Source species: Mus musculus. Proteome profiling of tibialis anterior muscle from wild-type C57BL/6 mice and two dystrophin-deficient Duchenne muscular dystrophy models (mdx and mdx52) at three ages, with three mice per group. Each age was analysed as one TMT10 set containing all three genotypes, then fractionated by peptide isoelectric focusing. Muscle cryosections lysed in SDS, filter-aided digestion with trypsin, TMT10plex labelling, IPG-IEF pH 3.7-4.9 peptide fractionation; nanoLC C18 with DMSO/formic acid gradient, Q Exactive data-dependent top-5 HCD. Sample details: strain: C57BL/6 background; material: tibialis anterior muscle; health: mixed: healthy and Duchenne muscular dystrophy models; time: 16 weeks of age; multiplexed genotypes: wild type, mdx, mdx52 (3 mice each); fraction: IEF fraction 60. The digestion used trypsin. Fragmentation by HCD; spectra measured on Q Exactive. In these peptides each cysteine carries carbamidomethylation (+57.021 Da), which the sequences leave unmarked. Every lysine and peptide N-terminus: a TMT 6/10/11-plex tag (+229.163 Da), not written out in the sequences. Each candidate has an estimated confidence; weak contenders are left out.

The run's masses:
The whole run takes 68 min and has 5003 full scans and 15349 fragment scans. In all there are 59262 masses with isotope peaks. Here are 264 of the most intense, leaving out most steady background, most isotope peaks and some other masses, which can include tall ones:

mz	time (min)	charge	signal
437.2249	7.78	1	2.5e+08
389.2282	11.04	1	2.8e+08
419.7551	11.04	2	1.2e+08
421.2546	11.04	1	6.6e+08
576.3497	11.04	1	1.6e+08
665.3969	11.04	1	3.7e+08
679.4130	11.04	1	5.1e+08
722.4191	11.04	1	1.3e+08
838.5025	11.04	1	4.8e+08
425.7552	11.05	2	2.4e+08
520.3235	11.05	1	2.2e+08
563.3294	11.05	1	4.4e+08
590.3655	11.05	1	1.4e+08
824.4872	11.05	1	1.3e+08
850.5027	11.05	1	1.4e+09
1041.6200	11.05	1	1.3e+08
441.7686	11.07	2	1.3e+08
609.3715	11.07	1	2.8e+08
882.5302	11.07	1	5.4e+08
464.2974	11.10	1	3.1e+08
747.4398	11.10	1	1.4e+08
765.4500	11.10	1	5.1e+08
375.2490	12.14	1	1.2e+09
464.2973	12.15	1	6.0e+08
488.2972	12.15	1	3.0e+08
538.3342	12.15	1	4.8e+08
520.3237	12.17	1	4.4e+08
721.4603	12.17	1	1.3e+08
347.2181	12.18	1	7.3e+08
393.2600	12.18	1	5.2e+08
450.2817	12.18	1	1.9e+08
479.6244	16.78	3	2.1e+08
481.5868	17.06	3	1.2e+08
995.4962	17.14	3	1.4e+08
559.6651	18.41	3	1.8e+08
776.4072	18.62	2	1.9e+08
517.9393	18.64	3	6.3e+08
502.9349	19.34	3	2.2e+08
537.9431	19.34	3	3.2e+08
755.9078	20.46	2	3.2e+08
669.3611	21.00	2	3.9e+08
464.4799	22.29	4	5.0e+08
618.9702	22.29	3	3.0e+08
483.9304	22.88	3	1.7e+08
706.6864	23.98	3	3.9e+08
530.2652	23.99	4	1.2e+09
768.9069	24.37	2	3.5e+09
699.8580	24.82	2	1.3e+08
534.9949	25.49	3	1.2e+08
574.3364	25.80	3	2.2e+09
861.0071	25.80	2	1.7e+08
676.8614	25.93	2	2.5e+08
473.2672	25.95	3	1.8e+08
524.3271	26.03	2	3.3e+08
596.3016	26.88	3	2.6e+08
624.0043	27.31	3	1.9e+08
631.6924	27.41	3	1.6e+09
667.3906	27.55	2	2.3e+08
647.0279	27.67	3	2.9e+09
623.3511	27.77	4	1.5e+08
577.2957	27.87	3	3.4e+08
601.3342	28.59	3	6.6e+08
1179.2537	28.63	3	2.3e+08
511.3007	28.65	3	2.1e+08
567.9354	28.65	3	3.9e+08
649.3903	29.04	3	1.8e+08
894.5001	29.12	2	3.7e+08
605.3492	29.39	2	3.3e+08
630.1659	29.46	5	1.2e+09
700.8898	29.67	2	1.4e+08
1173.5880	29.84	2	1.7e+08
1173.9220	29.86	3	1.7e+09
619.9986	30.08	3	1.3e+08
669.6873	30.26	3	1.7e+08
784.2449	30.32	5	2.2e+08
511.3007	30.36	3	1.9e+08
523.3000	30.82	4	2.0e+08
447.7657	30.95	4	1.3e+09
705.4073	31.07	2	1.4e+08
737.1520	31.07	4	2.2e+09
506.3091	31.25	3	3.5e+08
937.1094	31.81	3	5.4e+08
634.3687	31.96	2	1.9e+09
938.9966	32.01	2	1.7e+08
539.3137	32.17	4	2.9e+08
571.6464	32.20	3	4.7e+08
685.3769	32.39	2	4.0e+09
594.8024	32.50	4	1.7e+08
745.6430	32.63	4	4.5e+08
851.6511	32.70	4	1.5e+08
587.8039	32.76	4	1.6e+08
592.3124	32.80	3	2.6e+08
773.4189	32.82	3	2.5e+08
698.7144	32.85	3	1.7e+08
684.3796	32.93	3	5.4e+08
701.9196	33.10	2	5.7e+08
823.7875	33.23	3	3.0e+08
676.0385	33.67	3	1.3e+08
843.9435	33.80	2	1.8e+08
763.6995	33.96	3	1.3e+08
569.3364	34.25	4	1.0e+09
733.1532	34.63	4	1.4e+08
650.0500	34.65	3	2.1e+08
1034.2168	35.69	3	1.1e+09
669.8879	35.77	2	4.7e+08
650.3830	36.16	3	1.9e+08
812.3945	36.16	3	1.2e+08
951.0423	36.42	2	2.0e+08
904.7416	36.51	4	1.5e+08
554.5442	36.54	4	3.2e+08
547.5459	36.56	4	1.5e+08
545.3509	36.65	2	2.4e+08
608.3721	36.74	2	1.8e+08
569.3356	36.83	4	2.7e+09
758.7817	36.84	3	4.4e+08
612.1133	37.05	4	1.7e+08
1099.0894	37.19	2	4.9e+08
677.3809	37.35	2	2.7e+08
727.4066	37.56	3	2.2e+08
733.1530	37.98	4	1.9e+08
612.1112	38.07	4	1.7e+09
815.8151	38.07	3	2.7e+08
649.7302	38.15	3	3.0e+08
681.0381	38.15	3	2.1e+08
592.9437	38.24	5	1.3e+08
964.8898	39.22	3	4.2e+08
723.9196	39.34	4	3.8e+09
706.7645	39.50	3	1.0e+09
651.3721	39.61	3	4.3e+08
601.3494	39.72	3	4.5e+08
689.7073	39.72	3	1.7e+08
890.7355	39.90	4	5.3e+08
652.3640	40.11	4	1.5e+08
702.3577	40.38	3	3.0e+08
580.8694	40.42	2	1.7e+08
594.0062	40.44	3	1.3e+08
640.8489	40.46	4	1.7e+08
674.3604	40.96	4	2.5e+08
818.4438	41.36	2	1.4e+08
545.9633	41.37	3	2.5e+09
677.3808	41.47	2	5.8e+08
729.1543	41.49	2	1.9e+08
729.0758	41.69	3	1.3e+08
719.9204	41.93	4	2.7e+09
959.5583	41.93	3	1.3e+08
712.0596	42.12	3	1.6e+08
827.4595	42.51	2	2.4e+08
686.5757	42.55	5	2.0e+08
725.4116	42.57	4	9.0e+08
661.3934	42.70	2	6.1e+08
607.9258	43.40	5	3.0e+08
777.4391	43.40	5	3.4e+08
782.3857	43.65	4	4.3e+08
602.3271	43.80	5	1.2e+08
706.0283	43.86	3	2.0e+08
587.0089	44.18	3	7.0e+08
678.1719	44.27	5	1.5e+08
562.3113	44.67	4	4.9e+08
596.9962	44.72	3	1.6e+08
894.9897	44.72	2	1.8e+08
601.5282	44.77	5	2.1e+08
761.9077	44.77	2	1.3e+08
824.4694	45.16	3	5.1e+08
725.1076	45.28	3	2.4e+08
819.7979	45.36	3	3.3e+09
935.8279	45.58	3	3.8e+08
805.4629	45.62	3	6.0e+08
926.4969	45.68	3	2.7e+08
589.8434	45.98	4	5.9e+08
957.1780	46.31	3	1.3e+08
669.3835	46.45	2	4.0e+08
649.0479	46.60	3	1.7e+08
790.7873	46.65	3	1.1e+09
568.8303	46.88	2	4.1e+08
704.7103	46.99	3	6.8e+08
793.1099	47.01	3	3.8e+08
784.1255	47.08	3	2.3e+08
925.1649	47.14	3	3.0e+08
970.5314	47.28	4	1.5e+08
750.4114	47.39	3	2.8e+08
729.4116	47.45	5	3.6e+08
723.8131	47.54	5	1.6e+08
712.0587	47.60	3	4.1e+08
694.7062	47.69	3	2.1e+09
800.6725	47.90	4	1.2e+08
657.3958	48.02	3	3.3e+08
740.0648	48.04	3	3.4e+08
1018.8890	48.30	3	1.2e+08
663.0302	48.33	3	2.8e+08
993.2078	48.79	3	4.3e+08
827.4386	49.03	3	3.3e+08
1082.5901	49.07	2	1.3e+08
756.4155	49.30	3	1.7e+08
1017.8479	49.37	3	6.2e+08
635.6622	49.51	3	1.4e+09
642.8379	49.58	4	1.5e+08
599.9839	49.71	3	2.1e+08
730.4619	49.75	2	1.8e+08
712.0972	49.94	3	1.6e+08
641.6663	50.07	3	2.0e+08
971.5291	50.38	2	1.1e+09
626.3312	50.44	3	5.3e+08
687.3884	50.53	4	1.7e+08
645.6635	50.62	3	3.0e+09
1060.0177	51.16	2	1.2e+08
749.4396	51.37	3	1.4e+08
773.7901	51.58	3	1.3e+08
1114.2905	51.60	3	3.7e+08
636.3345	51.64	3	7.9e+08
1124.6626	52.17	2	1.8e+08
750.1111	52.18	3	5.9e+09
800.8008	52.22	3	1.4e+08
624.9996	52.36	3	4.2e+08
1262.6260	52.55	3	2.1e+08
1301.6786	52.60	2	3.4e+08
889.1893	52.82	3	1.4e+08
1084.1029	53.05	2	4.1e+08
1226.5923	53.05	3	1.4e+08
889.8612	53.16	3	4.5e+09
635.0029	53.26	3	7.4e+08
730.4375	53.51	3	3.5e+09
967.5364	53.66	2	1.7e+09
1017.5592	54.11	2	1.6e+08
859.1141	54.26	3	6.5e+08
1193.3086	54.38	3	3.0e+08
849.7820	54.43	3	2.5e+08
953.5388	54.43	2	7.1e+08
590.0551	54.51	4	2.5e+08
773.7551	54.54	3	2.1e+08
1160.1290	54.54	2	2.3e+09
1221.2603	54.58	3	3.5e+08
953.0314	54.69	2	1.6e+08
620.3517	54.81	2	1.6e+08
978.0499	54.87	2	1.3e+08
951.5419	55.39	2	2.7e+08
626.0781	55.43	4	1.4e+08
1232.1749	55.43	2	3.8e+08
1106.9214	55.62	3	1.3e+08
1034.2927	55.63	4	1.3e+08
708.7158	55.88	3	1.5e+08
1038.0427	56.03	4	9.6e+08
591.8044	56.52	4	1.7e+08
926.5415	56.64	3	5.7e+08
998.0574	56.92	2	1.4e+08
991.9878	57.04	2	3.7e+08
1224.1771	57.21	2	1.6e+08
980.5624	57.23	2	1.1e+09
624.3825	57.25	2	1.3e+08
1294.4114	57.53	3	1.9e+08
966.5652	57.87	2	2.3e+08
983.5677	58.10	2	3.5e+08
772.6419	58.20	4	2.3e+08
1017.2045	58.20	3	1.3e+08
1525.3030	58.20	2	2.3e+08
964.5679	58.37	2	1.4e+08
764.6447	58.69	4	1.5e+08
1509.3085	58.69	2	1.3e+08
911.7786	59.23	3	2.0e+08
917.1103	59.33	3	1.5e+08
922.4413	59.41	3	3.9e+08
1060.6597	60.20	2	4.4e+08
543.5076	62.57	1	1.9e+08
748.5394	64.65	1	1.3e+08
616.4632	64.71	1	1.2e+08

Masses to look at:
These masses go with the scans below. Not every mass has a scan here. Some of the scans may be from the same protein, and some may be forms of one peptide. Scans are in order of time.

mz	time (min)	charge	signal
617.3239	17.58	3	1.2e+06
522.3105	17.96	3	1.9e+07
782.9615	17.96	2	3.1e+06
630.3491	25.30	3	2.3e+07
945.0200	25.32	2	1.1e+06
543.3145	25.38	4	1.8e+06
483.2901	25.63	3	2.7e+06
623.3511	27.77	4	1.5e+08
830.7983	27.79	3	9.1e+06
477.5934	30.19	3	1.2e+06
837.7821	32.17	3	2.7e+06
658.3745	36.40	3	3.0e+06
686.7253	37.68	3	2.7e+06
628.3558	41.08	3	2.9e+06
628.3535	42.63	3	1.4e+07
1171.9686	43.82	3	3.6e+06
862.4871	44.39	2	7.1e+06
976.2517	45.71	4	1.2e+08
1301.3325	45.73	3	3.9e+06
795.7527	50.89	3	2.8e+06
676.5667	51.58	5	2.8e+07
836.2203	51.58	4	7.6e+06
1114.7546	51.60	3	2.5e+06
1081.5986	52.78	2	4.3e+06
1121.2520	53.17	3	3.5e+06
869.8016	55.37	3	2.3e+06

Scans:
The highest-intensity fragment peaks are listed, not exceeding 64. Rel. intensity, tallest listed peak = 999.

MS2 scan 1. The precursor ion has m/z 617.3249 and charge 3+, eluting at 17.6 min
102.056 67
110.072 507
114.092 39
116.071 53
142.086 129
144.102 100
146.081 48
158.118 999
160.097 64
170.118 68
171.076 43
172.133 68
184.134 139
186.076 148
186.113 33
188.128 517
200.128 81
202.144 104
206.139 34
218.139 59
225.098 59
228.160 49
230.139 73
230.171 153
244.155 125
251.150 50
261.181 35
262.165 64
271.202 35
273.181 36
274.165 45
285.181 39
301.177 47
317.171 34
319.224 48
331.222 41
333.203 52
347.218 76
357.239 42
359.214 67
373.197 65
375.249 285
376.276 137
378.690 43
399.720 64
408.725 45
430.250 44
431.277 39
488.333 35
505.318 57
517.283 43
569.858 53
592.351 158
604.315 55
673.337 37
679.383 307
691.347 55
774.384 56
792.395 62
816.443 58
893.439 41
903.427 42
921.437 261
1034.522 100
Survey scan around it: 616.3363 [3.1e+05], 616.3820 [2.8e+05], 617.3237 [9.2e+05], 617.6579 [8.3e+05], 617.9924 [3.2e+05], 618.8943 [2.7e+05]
Fragment annotation: 102.056 (immonium E), 110.072 (immonium H), 230.171 (cleaved tag), 244.155 (y2-H2O++), 331.222 (a1+), 359.214 (b1+), 376.276 (y1+), 399.720 (y5-H2O++), 408.725 (y5++), 430.250 (b2+), 505.318 (y2+), 517.283 (b3+), 592.351 (y3+), 604.315 (b4+), 679.383 (y4+), 691.347 (b5+), 774.384 (b6-H2O+), 792.395 (b6+), 816.443 (y5+), 893.439 (a7+), 903.427 (b7-H2O+), 921.437 (b7+), 1034.522 (b8+)
Proposed sequence: EASSSTELHSSEK
Confidence: almost certain, 99%
From: 1-phosphatidylinositol 4,5-bisphosphate phosphodiesterase gamma-1 (Plcg1, Q62077)

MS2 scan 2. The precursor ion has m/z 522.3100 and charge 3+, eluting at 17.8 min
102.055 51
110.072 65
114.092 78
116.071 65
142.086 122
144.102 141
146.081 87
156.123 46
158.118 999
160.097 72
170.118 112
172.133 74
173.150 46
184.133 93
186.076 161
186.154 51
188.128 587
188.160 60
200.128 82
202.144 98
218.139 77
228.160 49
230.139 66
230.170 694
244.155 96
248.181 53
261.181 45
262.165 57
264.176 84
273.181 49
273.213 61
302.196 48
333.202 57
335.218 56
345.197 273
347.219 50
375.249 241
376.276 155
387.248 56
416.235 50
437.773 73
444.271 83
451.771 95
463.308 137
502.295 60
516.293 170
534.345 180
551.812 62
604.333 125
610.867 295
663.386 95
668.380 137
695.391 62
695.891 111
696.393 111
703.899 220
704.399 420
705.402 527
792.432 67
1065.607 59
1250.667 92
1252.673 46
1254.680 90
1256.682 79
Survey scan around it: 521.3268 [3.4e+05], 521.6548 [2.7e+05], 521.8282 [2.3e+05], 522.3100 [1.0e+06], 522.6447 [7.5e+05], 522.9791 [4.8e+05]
Fragment annotation: 102.055 (immonium E), 230.170 (cleaved tag), 345.197 (b1+), 376.276 (y1+), 387.248 (b3++), 416.235 (b2+), 451.771 (b4++), 463.308 (y2+), 516.293 (b5++), 534.345 (y3+), 551.812 (b6++), 610.867 (y7++), 663.386 (y4+), 792.432 (y5+)
Proposed sequence: DAKEEASK
Confidence: almost certain, 99%
From: Peptidyl-prolyl cis-trans isomerase FKBP5 (Fkbp5, Q64378)

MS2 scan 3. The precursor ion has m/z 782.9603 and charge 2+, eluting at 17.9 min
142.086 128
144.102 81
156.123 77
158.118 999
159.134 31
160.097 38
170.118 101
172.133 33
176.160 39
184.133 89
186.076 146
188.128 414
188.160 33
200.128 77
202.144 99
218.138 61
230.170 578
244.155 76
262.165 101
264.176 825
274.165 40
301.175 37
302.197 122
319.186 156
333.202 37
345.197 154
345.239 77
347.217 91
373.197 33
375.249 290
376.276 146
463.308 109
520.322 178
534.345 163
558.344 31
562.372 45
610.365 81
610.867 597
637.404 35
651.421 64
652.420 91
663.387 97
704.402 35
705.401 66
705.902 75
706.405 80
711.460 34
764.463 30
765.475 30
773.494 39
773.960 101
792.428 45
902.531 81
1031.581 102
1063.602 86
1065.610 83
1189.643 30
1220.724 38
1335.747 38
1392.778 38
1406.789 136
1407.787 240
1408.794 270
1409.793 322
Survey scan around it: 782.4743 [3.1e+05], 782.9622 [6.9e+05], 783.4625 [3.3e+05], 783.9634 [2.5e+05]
The same neutral mass as scan 2, in a different charge state and at about the same time. Shared peaks include scan 2's b1+, y1+, y2+, y3+, y4+, y5+ and y7++.
Fragment annotation: 230.170 (cleaved tag), 345.197 (b1+), 376.276 (y1+), 463.308 (y2+), 534.345 (y3+), 610.867 (y7++), 663.387 (y4+), 773.494 (b3+), 773.960 (precursor-H2O++), 792.428 (y5+), 902.531 (b4+), 1031.581 (b5+), 1189.643 (b7+), 1220.724 (y7+)
Proposed sequence: DAKEEASK
Confidence: almost certain, 99%
From: Peptidyl-prolyl cis-trans isomerase FKBP5 (Fkbp5, Q64378)

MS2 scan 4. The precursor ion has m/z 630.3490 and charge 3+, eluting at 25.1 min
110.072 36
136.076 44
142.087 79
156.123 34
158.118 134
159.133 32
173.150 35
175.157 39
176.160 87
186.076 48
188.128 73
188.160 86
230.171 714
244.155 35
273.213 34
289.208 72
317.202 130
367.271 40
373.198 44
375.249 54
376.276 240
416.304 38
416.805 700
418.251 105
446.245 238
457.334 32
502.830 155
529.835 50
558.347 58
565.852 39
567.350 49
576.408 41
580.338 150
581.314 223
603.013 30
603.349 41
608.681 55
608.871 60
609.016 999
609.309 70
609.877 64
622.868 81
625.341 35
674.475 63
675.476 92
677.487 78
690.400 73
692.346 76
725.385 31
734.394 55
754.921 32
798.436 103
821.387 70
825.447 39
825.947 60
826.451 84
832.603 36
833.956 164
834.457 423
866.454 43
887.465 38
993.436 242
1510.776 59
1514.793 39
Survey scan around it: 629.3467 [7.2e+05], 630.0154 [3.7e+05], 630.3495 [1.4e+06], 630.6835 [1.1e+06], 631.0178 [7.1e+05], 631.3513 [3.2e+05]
Fragment annotation: 136.076 (immonium Y), 230.171 (cleaved tag), 289.208 (a1+), 317.202 (b1+), 367.271 (y2++), 376.276 (y1+), 416.805 (y3++), 418.251 (a2+), 446.245 (b2+), 502.830 (y5++), 558.347 (y6-H2O++), 567.350 (y6++), 581.314 (a3+), 609.016 (precursor-CH4SO+++), 609.309 (b3+), 692.346 (b4-CH4SO+), 821.387 (b5-CH4SO+), 832.603 (y3+), 993.436 (b7-CH4SO+)
Proposed sequence: SEYM(+15.99)EGDVKK
Confidence: almost certain, 99%
From: Aminopeptidase N (Anpep, P97449)

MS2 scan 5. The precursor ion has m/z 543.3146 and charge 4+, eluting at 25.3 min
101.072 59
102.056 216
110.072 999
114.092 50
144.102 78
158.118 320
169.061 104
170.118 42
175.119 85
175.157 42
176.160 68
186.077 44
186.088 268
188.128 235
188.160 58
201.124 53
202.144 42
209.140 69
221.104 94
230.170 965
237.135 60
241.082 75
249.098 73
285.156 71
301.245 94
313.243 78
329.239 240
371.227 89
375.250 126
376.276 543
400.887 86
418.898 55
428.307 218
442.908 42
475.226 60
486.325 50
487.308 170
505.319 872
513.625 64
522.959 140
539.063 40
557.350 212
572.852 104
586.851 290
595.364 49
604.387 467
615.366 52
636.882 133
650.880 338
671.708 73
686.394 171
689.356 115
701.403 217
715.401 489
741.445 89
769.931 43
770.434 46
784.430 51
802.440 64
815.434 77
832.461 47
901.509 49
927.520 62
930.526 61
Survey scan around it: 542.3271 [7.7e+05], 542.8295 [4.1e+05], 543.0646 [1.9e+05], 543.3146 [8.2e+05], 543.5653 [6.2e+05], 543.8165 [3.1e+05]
Fragment annotation: 101.072 (immonium Q), 102.056 (immonium E), 110.072 (immonium H), 209.140 (HV-CO internal), 230.170 (cleaved tag), 237.135 (HV internal), 301.245 (a1+), 329.239 (b1+), 371.227 (y4++), 376.276 (y1+), 428.307 (b2+), 486.325 (KQ internal), 487.308 (y2-H2O+), 505.319 (y2+), 522.959 (b9+++), 557.350 (b3+), 586.851 (b6++), 604.387 (y3+), 615.366 (EKQ internal), 650.880 (b7++), 686.394 (b4+), 715.401 (b8++), 741.445 (y4+), 815.434 (b5+)
Proposed sequence: VVEEEKQEHVEK
Confidence: almost certain, 99%
From: Microtubule-actin cross-linking factor 1, isoforms 1/2/3/4 (Macf1, Q9QXZ0)

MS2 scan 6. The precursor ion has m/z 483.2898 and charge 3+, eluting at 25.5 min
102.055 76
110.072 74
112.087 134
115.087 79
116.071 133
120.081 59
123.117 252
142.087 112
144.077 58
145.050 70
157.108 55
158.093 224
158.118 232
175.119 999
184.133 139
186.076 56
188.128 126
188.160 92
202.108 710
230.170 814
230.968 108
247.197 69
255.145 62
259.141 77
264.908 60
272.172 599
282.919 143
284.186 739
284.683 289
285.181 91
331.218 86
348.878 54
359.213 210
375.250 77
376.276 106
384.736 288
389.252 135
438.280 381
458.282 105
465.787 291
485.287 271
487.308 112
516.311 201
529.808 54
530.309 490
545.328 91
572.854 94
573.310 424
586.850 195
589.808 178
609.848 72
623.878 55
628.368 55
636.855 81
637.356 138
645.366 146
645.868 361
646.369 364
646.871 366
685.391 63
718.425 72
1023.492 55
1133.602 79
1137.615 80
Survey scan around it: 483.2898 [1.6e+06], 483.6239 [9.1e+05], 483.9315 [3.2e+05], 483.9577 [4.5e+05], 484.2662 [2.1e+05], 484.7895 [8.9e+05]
Fragment annotation: 102.055 (immonium E), 112.087 (immonium R-NH3), 157.108 (y1-H2O+), 158.093 (y1-NH3+), 175.119 (y1+), 230.170 (cleaved tag), 259.141 (y2-NH3+), 331.218 (a1+), 359.213 (b1+), 389.252 (y3+), 438.280 (y5++), 458.282 (b2+), 465.787 (b4++), 530.309 (b5++), 545.328 (y7++), 573.310 (b3+), 586.850 (b6++), 628.368 (b7-H2O++)
Proposed sequence: EVDKELTR
Confidence: almost certain, 99%
From: CST complex subunit CTC1 (Ctc1, Q5SUQ9)

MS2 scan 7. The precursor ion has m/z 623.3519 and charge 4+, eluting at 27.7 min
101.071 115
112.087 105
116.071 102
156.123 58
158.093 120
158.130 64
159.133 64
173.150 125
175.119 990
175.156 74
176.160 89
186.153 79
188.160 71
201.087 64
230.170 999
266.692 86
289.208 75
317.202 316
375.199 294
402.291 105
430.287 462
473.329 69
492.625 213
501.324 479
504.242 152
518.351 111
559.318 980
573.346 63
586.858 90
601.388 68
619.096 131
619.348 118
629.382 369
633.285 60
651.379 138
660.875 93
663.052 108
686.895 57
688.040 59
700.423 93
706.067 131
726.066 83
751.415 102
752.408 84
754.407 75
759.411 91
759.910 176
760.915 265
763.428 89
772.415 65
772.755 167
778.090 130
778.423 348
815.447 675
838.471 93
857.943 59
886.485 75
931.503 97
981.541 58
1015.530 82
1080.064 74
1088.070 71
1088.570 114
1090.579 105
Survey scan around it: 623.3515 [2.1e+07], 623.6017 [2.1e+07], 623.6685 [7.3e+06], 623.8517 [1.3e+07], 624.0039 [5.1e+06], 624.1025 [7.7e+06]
Fragment annotation: 101.071 (immonium Q), 112.087 (immonium R-NH3), 158.093 (y1-NH3+), 175.119 (y1+), 201.087 (AE internal), 230.170 (cleaved tag), 289.208 (a1+), 317.202 (b1+), 375.199 (y3+), 402.291 (a2+), 430.287 (b2+), 473.329 (a3+), 492.625 (y8+++), 501.324 (b3+), 504.242 (y4+), 559.318 (y10+++), 601.388 (a4+), 619.096 (precursor-NH3++++), 619.348 (precursor-NH3++++ iso1), 629.382 (b4+), 633.285 (y5+), 663.052 (b12+++), 686.895 (b9++), 700.423 (b5+), 706.067 (b13+++), 772.755 (b15+++), 815.447 (b6+), 838.471 (y10++), 886.485 (b7+), 931.503 (y12++), 1015.530 (b8+)
Proposed sequence: SLAQADAEKQKEEAER
Confidence: almost certain, 99%
From: Plectin (Plec, Q9QXS1)

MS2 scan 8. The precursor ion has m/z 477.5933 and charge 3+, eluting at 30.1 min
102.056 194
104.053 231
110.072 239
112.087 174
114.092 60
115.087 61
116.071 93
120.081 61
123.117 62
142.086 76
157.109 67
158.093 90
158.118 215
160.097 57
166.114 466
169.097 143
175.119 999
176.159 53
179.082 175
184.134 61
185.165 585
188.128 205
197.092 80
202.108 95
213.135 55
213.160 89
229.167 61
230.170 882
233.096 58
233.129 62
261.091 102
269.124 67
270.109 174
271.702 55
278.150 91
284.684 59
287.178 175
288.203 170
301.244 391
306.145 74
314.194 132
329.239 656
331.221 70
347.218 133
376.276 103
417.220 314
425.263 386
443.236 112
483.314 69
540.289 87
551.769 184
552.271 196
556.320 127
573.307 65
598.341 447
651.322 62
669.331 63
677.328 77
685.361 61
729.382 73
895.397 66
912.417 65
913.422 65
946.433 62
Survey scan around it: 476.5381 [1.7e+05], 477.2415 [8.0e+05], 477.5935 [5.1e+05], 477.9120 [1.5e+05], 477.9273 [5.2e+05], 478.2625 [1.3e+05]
Fragment annotation: 102.056 (immonium E), 104.053 (immonium M), 112.087 (immonium R-NH3), 157.109 (y1-H2O+), 158.093 (y1-NH3+), 166.114 (y2++), 175.119 (y1+), 230.170 (cleaved tag), 233.096 (ME-CO internal), 261.091 (ME internal), 270.109 (PGD internal), 287.178 (y4++), 301.244 (a1+), 314.194 (y2-NH3+), 329.239 (b1+), 331.221 (y2+), 417.220 (y6++), 443.236 (y3-NH3+), 483.314 (b3+), 551.769 (y9++), 552.271 (y9++ iso1), 556.320 (y4-NH3+), 598.341 (b4+), 685.361 (y5-NH3+), 729.382 (b5+)
Proposed sequence: VPGDMEIERR
Confidence: almost certain, 99%
From: Cytoglobin (Cygb, Q9CX80)

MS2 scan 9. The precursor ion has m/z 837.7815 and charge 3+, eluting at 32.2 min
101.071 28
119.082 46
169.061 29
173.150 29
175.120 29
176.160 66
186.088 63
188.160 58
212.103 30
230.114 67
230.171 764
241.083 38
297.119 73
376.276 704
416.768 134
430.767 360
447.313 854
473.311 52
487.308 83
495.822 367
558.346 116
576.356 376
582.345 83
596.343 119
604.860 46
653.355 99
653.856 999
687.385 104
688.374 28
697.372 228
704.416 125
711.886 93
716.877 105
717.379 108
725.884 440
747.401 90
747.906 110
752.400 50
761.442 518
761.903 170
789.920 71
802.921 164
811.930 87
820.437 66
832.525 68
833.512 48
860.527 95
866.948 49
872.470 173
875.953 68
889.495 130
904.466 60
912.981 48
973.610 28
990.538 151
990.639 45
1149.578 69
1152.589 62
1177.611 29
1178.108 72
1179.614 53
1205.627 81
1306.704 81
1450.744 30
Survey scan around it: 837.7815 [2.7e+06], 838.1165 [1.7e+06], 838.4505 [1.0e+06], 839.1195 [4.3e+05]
Fragment annotation: 101.071 (immonium Q), 186.088 (QG internal), 212.103 (TQ-H2O internal), 230.114 (TQ internal), 230.171 (cleaved tag), 376.276 (y1+), 430.767 (b4++), 447.313 (y2+), 487.308 (b5++), 558.346 (y3-H2O+), 576.356 (y3+), 596.343 (b6++), 653.856 (b7++), 687.385 (y4-NH3+), 688.374 (b8-H2O++), 697.372 (b8++), 704.416 (y4+), 716.877 (b9-H2O++), 717.379 (b9-H2O++ iso1), 725.884 (b9++), 752.400 (b10-H2O++), 761.442 (y5+), 802.921 (b11-H2O++), 811.930 (b11++), 832.525 (a4+), 860.527 (b4+), 866.948 (b12-H2O++), 872.470 (y6-NH3+), 875.953 (b12++), 889.495 (y6+), 904.466 (b13++), 973.610 (b5+), 990.538 (y7+), 1205.627 (y10+), 1306.704 (b7+)
Proposed sequence: SKGELW(+31.99)DSGATQGQEAK
Confidence: highly likely, 90%
From: WASH complex subunit 2 (Washc2, Q6PGL7)

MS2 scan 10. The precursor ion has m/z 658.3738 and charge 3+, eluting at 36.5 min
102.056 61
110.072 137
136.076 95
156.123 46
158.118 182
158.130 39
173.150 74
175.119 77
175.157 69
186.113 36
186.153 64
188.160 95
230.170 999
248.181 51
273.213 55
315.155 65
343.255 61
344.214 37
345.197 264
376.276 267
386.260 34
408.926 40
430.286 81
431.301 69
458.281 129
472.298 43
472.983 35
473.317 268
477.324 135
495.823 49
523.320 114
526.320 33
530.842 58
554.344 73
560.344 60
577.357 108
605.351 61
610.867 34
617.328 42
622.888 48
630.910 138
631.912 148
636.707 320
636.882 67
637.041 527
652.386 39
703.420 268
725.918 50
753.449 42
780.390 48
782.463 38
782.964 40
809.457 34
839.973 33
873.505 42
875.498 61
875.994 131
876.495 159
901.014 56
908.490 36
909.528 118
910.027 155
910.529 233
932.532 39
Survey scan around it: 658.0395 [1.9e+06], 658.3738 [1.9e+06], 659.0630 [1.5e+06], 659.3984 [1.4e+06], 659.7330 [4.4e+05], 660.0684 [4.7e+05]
Fragment annotation: 102.056 (immonium E), 230.170 (cleaved tag), 345.197 (b1+), 376.276 (y1+), 430.286 (a2+), 431.301 (y3++), 458.281 (b2+), 495.823 (y4++), 560.344 (y5++), 577.357 (a3+), 605.351 (b3+), 610.867 (y6++), 636.707 (precursor-CH4SO+++), 637.041 (precursor-CH4SO+++ iso1)
Proposed sequence: DIFM(+15.99)TEEQKK picked at isotope +1
Confidence: almost certain, 99%
From: Sodium channel protein type 4 subunit alpha (Scn4a, Q9ER60) (or a close relative)

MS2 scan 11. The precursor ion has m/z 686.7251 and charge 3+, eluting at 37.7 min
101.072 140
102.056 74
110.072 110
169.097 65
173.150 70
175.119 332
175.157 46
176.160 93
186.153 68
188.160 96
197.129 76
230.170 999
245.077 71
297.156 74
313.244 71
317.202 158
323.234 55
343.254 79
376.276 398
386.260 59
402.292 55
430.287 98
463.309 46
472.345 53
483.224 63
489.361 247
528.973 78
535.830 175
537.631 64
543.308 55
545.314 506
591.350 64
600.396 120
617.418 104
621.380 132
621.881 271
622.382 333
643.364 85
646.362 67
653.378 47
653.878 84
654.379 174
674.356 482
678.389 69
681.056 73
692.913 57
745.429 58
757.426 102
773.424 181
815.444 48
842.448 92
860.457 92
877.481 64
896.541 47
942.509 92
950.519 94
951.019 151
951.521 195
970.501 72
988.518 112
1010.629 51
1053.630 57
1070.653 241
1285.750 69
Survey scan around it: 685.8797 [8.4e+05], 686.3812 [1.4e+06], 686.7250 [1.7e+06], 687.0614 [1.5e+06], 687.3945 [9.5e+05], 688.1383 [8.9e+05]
Fragment annotation: 101.072 (immonium Q), 102.056 (immonium E), 175.119 (y1+), 230.170 (cleaved tag), 297.156 (QPA internal), 317.202 (b1+), 323.234 (y3++), 402.292 (a2+), 430.287 (b2+), 535.830 (y7++), 545.314 (b3+), 591.350 (y8-NH3++), 600.396 (ELK internal), 646.362 (a4+), 674.356 (b4+), 681.056 (precursor-NH3+++), 692.913 (y10++), 745.429 (a5+), 757.426 (y11++), 773.424 (b5+), 842.448 (b6-H2O+), 860.457 (b6+), 896.541 (PAQELK internal), 970.501 (b7-H2O+), 988.518 (b7+), 1053.630 (y7-NH3+), 1070.653 (y7+), 1285.750 (y9+)
Proposed sequence: SLDEVSQPAQELKR
Confidence: almost certain, 99%
From: Collagen alpha-3(VI) chain (Col6a3, E9PWQ3)

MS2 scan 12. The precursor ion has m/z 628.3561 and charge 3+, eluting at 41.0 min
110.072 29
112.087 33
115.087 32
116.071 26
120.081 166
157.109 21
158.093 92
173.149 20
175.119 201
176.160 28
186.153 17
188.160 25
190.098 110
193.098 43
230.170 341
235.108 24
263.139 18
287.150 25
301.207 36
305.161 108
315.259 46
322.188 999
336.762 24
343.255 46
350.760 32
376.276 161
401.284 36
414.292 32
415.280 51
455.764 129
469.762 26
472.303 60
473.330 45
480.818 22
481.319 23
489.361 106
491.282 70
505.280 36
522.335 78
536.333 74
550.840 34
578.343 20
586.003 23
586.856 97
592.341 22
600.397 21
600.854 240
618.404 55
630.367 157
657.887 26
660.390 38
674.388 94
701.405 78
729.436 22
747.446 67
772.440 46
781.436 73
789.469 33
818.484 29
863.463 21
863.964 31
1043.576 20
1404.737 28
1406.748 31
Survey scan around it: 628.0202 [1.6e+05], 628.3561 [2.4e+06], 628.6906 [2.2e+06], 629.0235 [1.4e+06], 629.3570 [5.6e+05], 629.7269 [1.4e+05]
Fragment annotation: 112.087 (immonium R-NH3), 120.081 (immonium F), 157.109 (y1-H2O+), 158.093 (y1-NH3+), 175.119 (y1+), 230.170 (cleaved tag), 305.161 (y2-NH3+), 315.259 (a1+), 322.188 (y2+), 343.255 (b1+), 350.760 (b2++), 415.280 (b3++), 472.303 (b4++), 536.333 (b5++), 592.341 (b6-NH3++), 600.854 (b6++), 674.388 (b7++), 781.436 (b9++)
Proposed sequence: LKENQEFVN(+0.98)FR
Confidence: almost certain, 99%
From: Protein NipSnap homolog 2 (Nipsnap2, O55126)

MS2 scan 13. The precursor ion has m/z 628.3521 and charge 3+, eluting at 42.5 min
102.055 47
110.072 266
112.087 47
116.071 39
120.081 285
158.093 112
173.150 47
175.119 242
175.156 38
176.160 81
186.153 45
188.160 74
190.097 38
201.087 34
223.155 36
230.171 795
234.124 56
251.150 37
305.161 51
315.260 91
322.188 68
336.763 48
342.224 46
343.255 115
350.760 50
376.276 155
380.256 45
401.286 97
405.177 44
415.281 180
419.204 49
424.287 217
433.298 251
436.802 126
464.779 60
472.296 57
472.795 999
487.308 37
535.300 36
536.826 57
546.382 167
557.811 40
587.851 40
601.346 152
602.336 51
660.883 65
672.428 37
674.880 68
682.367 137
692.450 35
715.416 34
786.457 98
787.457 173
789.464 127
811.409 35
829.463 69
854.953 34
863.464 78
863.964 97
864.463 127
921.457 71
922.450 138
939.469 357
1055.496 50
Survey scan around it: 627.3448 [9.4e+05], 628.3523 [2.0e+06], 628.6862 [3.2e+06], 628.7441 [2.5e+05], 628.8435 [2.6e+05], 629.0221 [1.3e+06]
The same precursor as scan 12. A modification may sit on another residue here, which would move the fragments between the two sites. Recurring here: scan 12's b1+, b2++, b3++, y1+ and y2+.
Fragment annotation: 102.055 (immonium E), 112.087 (immonium R-NH3), 120.081 (immonium F), 158.093 (y1-NH3+), 175.119 (y1+), 230.171 (cleaved tag), 305.161 (y2-NH3+), 315.260 (a1+), 322.188 (y2+), 343.255 (b1+), 350.760 (b2++), 405.177 (QEF internal), 415.281 (b3++), 419.204 (y3-NH3+), 472.795 (b4++), 487.308 (KE internal), 535.300 (y4+), 536.826 (b5++), 601.346 (b6++), 602.336 (KEN(+0.98) internal), 674.880 (b7++), 682.367 (y5+), 811.409 (y6+), 921.457 (y7-H2O+), 922.450 (y7-NH3+), 939.469 (y7+)
Proposed sequence: LKEN(+0.98)QEFVNFR
Confidence: almost certain, 99%
From: Protein NipSnap homolog 2 (Nipsnap2, O55126)

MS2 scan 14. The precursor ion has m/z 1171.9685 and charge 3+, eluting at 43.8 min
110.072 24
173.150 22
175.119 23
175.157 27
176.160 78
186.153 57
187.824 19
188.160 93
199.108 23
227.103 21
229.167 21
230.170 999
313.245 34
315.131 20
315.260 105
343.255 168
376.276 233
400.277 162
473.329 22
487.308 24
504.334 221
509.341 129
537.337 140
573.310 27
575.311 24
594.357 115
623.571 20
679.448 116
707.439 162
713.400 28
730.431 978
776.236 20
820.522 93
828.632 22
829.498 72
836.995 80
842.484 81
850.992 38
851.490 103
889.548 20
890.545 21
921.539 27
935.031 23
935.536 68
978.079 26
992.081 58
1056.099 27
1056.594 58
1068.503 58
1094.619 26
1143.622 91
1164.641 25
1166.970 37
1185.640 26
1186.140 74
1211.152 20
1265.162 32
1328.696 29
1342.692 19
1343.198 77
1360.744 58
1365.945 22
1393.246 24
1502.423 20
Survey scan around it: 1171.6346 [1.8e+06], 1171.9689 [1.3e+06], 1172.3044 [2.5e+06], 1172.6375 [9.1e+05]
Fragment annotation: 110.072 (immonium H), 199.108 (PE-CO internal), 227.103 (PE internal), 230.170 (cleaved tag), 315.131 (GEQ internal), 315.260 (a1+), 343.255 (b1+), 376.276 (y1+), 400.277 (b2+), 487.308 (y2-NH3+), 504.334 (y2+), 509.341 (a3+), 537.337 (b3+), 594.357 (b4+), 679.448 (a5+), 707.439 (b5+), 713.400 (y4-NH3+), 730.431 (y4+), 820.522 (b6+), 829.498 (y5+), 842.484 (b12-NH3++), 850.992 (b12++), 851.490 (b12++ iso1), 889.548 (b7-H2O+), 890.545 (b7-H2O+ iso1), 935.031 (b14++), 935.536 (b14++ iso1), 1056.099 (b16++), 1056.594 (b16++ iso1), 1143.622 (y8+), 1185.640 (b19++), 1186.140 (b19++ iso1), 1342.692 (b22++), 1343.198 (b22++ iso1)
Proposed sequence: LGHGLLSGEYSKPALESGDGEQVPEQK picked at isotope +1
Confidence: almost certain, 99%
From: Ubiquitin carboxyl-terminal hydrolase 5 (Usp5, P56399)

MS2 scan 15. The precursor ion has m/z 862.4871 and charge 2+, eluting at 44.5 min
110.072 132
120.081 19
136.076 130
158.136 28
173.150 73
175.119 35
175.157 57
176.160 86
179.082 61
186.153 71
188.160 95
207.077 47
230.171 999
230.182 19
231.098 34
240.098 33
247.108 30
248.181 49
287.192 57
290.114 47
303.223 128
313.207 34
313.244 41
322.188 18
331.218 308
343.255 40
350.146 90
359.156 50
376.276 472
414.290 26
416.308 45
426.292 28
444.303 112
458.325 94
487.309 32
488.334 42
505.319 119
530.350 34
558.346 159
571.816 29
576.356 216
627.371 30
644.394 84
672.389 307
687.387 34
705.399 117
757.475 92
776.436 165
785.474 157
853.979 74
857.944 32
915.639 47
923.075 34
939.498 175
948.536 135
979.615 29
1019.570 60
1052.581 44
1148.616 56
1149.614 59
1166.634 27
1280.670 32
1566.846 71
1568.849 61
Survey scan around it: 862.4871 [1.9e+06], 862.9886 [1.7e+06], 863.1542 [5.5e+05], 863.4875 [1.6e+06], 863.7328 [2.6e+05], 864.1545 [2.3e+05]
Fragment annotation: 136.076 (immonium Y), 230.171 (cleaved tag), 303.223 (a1+), 331.218 (b1+), 376.276 (y1+), 416.308 (a2+), 426.292 (b2-H2O+), 444.303 (b2+), 487.309 (y2-H2O+), 505.319 (y2+), 530.350 (a3+), 558.346 (b3+), 576.356 (y3+), 644.394 (a4+), 672.389 (b4+), 687.387 (y4-H2O+), 705.399 (y4+), 757.475 (a5+), 776.436 (y5+), 785.474 (b5+), 853.979 (precursor-NH3++), 939.498 (y6+), 948.536 (b6+), 1019.570 (b7+), 1052.581 (y7+), 1148.616 (b8+), 1149.614 (b8+ iso1), 1166.634 (y8+), 1280.670 (y9+)
Proposed sequence: TLNNLYAEAEK
Confidence: almost certain, 99%
From: Golgin subfamily A member 7 (Golga7, Q91W53)

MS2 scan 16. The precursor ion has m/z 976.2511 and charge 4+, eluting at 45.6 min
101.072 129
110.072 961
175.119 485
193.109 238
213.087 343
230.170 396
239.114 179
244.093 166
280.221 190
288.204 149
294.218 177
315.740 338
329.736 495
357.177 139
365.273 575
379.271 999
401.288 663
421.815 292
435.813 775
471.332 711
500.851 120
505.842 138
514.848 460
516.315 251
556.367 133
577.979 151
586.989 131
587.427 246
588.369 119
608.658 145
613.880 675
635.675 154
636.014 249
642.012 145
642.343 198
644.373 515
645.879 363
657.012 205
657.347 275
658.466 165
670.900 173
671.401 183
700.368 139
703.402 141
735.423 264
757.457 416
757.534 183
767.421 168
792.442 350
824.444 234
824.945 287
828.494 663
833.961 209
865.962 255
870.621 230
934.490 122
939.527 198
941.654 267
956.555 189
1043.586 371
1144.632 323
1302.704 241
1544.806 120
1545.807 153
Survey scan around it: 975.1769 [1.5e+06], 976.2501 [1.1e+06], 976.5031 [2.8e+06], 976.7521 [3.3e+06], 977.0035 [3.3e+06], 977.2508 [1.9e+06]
Fragment annotation: 101.072 (immonium Q), 110.072 (immonium H), 175.119 (y1+), 213.087 (PD internal), 230.170 (cleaved tag), 239.114 (HT internal), 244.093 (NE internal), 288.204 (y2+), 294.218 (b1++), 329.736 (b2++), 357.177 (IQD internal), 379.271 (b3++), 401.288 (y3+), 435.813 (b4++), 471.332 (b5++), 505.842 (b6-H2O++), 514.848 (b6++), 516.315 (y4+), 587.427 (b1+), 588.369 (b7++), 644.373 (y5+), 645.879 (b8++), 658.466 (b2+), 757.457 (y6+), 757.534 (b3+), 767.421 (b10++), 824.444 (b11++), 824.945 (b11++ iso1), 828.494 (y7+), 870.621 (b4+), 939.527 (y8-NH3+), 941.654 (b5+), 956.555 (y8+), 1043.586 (y9+), 1144.632 (y10+), 1302.704 (y12+), 1544.806 (y15+), 1545.807 (y15+ iso1)
Proposed sequence: KAVLASM(+15.99)DNENM(+15.99)HTPDIGGQGTTSQAIQDIIR
Confidence: almost certain, 99%
From: Isocitrate dehydrogenase [NAD] subunit gamma 1, mitochondrial (Idh3g, P70404)

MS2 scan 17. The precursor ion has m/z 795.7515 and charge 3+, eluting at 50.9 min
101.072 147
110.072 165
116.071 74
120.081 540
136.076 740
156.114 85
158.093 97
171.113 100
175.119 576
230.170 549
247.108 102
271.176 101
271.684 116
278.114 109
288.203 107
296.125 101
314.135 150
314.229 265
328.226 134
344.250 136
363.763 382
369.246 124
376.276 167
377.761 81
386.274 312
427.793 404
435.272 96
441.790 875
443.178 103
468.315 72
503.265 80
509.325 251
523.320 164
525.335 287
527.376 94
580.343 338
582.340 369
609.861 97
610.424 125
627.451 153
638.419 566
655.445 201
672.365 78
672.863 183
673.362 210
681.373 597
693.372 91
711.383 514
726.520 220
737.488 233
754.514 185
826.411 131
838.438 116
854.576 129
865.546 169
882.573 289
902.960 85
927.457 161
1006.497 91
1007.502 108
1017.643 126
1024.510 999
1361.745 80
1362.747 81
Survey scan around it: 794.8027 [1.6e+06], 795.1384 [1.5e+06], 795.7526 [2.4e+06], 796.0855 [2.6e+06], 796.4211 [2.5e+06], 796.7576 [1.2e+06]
Fragment annotation: 101.072 (immonium Q), 120.081 (immonium F), 136.076 (immonium Y), 158.093 (y1-NH3+), 171.113 (GL internal), 175.119 (y1+), 230.170 (cleaved tag), 271.176 (y2-NH3+), 271.684 (b3++), 278.114 (YN internal), 288.203 (y2+), 296.125 (DPT-H2O internal), 314.135 (DPT internal), 328.226 (b4++), 369.246 (b5-NH3++), 377.761 (b5++), 386.274 (b1+), 435.272 (y3+), 441.790 (b6++), 443.178 (PTDE internal), 468.315 (b2-NH3+), 523.320 (b7++), 525.335 (b3-NH3+), 580.343 (b8++), 582.340 (y4+), 627.451 (a4+), 638.419 (b4-NH3+), 655.445 (b4+), 672.365 (b10-H2O++), 672.863 (b10-NH3++), 673.362 (b10-NH3++ iso1), 681.373 (b10++), 693.372 (y5-H2O+), 711.383 (y5+), 726.520 (a5+), 737.488 (b5-NH3+), 754.514 (b5+), 826.411 (y6+), 854.576 (a6+), 865.546 (b6-NH3+), 882.573 (b6+), 927.457 (y7+), 1006.497 (y8-H2O+), 1007.502 (y8-H2O+ iso1), 1024.510 (y8+), 1361.745 (b10+), 1362.747 (b10+ iso1)
Proposed sequence: RVGLVQYNSDPTDEFFLR
Confidence: almost certain, 99%
From: Collagen alpha-3(VI) chain (Col6a3, E9PWQ3)

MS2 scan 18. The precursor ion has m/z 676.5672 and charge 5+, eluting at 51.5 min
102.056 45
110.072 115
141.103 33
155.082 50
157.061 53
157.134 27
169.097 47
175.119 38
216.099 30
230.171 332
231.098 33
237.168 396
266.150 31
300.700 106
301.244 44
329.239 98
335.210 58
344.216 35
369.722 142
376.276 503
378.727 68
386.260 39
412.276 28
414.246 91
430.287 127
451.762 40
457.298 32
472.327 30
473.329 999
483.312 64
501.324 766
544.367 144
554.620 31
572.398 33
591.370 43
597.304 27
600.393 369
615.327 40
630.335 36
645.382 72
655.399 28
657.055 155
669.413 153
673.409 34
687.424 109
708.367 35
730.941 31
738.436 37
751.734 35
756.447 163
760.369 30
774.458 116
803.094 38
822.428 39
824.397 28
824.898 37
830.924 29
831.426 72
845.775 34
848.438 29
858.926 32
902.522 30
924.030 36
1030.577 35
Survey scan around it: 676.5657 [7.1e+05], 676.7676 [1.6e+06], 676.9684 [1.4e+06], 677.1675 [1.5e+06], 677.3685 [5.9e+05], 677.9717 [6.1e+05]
Fragment annotation: 102.056 (immonium E), 110.072 (immonium H), 141.103 (PA-CO internal), 155.082 (GP internal), 169.097 (PA internal), 216.099 (SAG internal), 230.171 (cleaved tag), 231.098 (TE internal), 237.168 (y2++), 266.150 (PPA internal), 301.244 (a1+), 329.239 (b1+), 376.276 (y1+), 378.727 (y5-H2O++), 412.276 (b2-H2O+), 430.287 (b2+), 473.329 (y2+), 483.312 (b3-H2O+), 501.324 (b3+), 544.367 (y3+), 572.398 (a4+), 600.393 (b4+), 655.399 (y4-H2O+), 669.413 (b5-H2O+), 673.409 (y4+), 687.424 (b5+), 756.447 (b6-H2O+), 774.458 (b6+), 902.522 (b8+), 1030.577 (b10+)
Proposed sequence: VTAVSSAGAGPPAVLDQPVHIQEITEAPK + a calcium ion in place of two protons (+37.947 Da) (site open)
Confidence: about even, 40%
Also possible: none of these (about even, 60%)
From: Myosin-binding protein H (Mybph, P70402), if the peptide is right

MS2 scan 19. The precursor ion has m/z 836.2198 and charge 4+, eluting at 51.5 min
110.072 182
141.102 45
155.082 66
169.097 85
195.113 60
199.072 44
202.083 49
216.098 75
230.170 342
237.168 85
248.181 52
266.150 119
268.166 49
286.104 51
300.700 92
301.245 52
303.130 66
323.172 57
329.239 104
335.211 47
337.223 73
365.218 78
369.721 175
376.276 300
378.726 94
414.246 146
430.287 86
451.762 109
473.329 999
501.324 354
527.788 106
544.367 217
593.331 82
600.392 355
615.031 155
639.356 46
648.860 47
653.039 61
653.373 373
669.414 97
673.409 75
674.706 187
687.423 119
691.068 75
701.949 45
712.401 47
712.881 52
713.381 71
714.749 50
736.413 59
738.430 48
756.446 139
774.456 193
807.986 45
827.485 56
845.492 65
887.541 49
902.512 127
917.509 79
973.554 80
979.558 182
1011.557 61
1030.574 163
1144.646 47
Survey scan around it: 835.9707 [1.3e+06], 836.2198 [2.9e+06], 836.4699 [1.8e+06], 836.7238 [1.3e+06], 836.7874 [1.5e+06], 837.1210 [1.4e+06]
Fragment annotation: 110.072 (immonium H), 141.102 (PA-CO internal), 155.082 (GP internal), 169.097 (PA internal), 195.113 (PP internal), 216.098 (SAG internal), 230.170 (cleaved tag), 237.168 (y2++), 266.150 (PPA internal), 268.166 (PAV internal), 301.245 (a1+), 303.130 (SSAG internal), 323.172 (AGPP internal), 329.239 (b1+), 365.218 (PPAV internal), 376.276 (y1+), 378.726 (y5-H2O++), 430.287 (b2+), 473.329 (y2+), 501.324 (b3+), 544.367 (y3+), 593.331 (PPAVLD internal), 600.392 (b4+), 669.414 (b5-H2O+), 673.409 (y4+), 687.423 (b5+), 738.430 (y11-H2O++), 756.446 (b6-H2O+), 774.456 (b6+), 827.485 (b7-H2O+), 845.492 (b7+), 887.541 (y6+), 902.512 (b8+), 973.554 (b9+), 1030.574 (b10+), 1144.646 (y8+)
Proposed sequence: VTAVSSAGAGPPAVLDQPVHIQEITEAPK picked at isotope +1
Confidence: almost certain, 98%
From: Myosin-binding protein H (Mybph, P70402)

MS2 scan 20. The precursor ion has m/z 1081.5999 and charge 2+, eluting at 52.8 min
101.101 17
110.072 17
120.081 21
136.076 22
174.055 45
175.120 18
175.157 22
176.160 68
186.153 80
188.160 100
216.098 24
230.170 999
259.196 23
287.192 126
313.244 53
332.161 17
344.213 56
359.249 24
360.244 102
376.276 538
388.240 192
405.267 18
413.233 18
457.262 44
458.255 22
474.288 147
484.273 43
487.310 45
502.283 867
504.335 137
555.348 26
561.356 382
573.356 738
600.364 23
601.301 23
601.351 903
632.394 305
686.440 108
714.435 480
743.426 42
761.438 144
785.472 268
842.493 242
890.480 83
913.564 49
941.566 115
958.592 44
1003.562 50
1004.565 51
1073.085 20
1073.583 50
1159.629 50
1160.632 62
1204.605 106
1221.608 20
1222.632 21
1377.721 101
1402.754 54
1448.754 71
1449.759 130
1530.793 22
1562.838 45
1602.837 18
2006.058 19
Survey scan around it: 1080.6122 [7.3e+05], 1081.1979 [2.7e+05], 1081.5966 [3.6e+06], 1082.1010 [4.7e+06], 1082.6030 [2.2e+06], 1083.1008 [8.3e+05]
Fragment annotation: 216.098 (TN internal), 230.170 (cleaved tag), 259.196 (a1+), 287.192 (b1+), 332.161 (W(+31.99)L internal), 359.249 (y1-NH3+), 360.244 (a2+), 376.276 (y1+), 388.240 (b2+), 474.288 (a3+), 484.273 (b3-H2O+), 487.310 (y2-NH3+), 502.283 (b3+), 504.335 (y2+), 561.356 (y3+), 573.356 (a4+), 601.351 (b4+), 632.394 (y4+), 686.440 (a5+), 714.435 (b5+), 743.426 (y5-H2O+), 761.438 (y5+), 785.472 (b6+), 842.493 (b7+), 890.480 (y6+), 913.564 (a8+), 941.566 (b8+), 1003.562 (y7+), 1004.565 (y7+ iso1), 1073.085 (precursor-NH3++), 1159.629 (b9+), 1160.632 (b9+ iso1), 1204.605 (y8-NH3+), 1377.721 (y10+), 1448.754 (y11+), 1530.793 (b12+)
Proposed sequence: GTNVIAGVW(+31.99)LEEAGQK
Confidence: highly likely, 90%
From: Plectin (Plec, Q9QXS1)

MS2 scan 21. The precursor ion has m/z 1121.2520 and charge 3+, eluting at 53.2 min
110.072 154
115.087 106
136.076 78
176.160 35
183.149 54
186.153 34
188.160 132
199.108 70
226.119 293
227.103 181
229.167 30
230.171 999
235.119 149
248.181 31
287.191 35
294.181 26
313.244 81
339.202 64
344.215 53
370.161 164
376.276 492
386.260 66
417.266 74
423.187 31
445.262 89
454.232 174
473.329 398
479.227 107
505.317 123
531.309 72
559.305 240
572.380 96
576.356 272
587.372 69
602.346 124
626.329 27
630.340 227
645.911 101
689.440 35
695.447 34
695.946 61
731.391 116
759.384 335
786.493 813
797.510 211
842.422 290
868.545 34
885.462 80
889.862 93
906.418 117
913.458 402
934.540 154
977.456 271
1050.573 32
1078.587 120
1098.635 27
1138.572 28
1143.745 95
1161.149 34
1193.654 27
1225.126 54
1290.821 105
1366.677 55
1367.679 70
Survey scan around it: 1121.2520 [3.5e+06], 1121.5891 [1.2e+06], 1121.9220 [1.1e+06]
Fragment annotation: 136.076 (immonium Y), 230.171 (cleaved tag), 287.191 (b1+), 339.202 (PQI internal), 344.215 (b2+), 376.276 (y1+), 417.266 (a3+), 445.262 (b3+), 454.232 (PQID internal), 505.317 (y2+), 531.309 (a4+), 559.305 (b4+), 572.380 (y6++), 576.356 (y3+), 602.346 (a5+), 630.340 (b5+), 645.911 (y7++), 689.440 (y4+), 695.447 (y8++), 731.391 (a6+), 759.384 (b6+), 786.493 (y5+), 842.422 (b7-CH4SO+), 906.418 (b7+), 913.458 (b8-CH4SO+), 977.456 (b8+), 1138.572 (b10-CH4SO+), 1143.745 (y6+), 1290.821 (y7+), 1366.677 (b12-CH4SO+), 1367.679 (b12-CH4SO+ iso1)
Proposed sequence: GGTNAEM(+15.99)APQIDYTM(+15.99)MVFKPIAEK
Confidence: about even, 55%
Also possible: GGTNAEM(+15.99)APQIDYTMM(+15.99)VFKPIAEK (about even, 45%)
From: RNA 3'-terminal phosphate cyclase (RtcA, Q9D7H3)

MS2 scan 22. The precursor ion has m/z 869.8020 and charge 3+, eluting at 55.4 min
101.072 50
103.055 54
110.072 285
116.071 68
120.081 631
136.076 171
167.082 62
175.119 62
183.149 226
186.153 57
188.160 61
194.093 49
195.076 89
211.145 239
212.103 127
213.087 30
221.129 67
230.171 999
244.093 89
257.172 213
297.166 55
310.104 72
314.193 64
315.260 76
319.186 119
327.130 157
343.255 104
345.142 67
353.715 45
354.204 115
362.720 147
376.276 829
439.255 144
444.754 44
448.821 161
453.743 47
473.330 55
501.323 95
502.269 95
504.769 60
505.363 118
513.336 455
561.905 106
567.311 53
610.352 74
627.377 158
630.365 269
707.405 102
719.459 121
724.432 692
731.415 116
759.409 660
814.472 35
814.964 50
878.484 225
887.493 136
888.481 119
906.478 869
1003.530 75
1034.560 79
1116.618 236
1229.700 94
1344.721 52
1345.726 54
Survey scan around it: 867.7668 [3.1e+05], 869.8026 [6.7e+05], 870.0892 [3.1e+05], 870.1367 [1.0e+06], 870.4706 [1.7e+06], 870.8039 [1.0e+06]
Fragment annotation: 101.072 (immonium Q), 110.072 (immonium H), 120.081 (immonium F), 136.076 (immonium Y), 183.149 (PL-CO internal), 211.145 (PL internal), 212.103 (PN internal), 230.171 (cleaved tag), 244.093 (DQ internal), 257.172 (y2++), 314.193 (y3++), 315.260 (a1+), 327.130 (DQT-H2O internal), 343.255 (b1+), 345.142 (DQT internal), 354.204 (y4-NH3++), 362.720 (y4++), 376.276 (y1+), 439.255 (PLID internal), 473.330 (a3+), 501.323 (b3+), 513.336 (y2+), 567.311 (PLIDQ internal), 610.352 (y3-NH3+), 627.377 (y3+), 630.365 (b4+), 707.405 (y4-NH3+), 724.432 (y4+), 731.415 (a5+), 759.409 (b5+), 878.484 (a6+), 887.493 (y5+), 906.478 (b6+), 1003.530 (b7+), 1034.560 (y6+), 1116.618 (b8+), 1229.700 (b9+), 1344.721 (b10+), 1345.726 (b10+ iso1)
Proposed sequence: LGTEEFPLIDQTFYPNHK
Confidence: almost certain, 99%
From: Synapsin-1 (Syn1, O88935)

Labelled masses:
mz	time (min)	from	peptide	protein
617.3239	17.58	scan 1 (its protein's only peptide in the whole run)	EASSSTELHSSEK	Plcg1 (rests on one peptide)
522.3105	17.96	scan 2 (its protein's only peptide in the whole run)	DAKEEASK	Fkbp5 (rests on one peptide)
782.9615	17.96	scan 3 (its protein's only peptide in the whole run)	DAKEEASK	Fkbp5 (rests on one peptide)
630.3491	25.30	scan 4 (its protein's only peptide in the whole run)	SEYM(+15.99)EGDVKK	Anpep (rests on one peptide)
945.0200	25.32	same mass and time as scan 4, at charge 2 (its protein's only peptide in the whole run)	SEYM(+15.99)EGDVKK	Anpep (rests on one peptide)
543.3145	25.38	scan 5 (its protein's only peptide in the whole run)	VVEEEKQEHVEK	Macf1 (rests on one peptide)
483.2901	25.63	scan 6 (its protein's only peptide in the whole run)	EVDKELTR	Ctc1 (rests on one peptide)
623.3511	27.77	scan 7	SLAQADAEKQKEEAER	Plec
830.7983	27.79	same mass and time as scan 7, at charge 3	SLAQADAEKQKEEAER	Plec
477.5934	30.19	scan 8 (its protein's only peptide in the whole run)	VPGDMEIERR	Cygb (rests on one peptide)
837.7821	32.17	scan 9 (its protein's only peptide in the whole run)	SKGELW(+31.99)DSGATQGQEAK	Washc2 (rests on one peptide)
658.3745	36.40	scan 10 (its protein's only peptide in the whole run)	DIFM(+15.99)TEEQKK picked at isotope +1	Scn4a (or a close relative) (rests on one peptide)
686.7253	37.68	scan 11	SLDEVSQPAQELKR	Col6a3
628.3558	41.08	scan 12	LKENQEFVN(+0.98)FR	Nipsnap2
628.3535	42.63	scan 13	LKEN(+0.98)QEFVNFR	Nipsnap2
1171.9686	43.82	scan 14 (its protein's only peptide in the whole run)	LGHGLLSGEYSKPALESGDGEQVPEQK picked at isotope +1	Usp5 (rests on one peptide)
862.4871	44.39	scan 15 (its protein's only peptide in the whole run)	TLNNLYAEAEK	Golga7 (rests on one peptide)
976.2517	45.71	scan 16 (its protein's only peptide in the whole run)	KAVLASM(+15.99)DNENM(+15.99)HTPDIGGQGTTSQAIQDIIR	Idh3g (rests on one peptide)
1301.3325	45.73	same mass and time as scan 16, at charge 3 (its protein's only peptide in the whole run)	KAVLASM(+15.99)DNENM(+15.99)HTPDIGGQGTTSQAIQDIIR	Idh3g (rests on one peptide)
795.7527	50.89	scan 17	RVGLVQYNSDPTDEFFLR	Col6a3
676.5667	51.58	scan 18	VTAVSSAGAGPPAVLDQPVHIQEITEAPK plus a calcium ion in place of two protons (+37.947 Da), site not determined (only a guess)	Mybph, if the peptide is right
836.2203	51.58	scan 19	VTAVSSAGAGPPAVLDQPVHIQEITEAPK picked at isotope +1	Mybph
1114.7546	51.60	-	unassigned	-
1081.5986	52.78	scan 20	GTNVIAGVW(+31.99)LEEAGQK	Plec
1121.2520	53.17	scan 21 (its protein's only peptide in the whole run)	GGTNAEM(+15.99)APQIDYTM(+15.99)MVFKPIAEK (site uncertain)	RtcA (rests on one peptide)
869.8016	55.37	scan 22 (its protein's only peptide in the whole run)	LGTEEFPLIDQTFYPNHK	Syn1 (rests on one peptide)

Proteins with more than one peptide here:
- Scans 7 and 20: 2 peptides of Plectin (Plec, Q9QXS1). These scans cover residues 1801-1816 and 3166-3181 of its 4691 residues.
- Scans 11 and 17: 2 peptides of Collagen alpha-3(VI) chain (Col6a3, E9PWQ3). These scans cover residues 560-573 and 1674-1691 of its 3284 residues.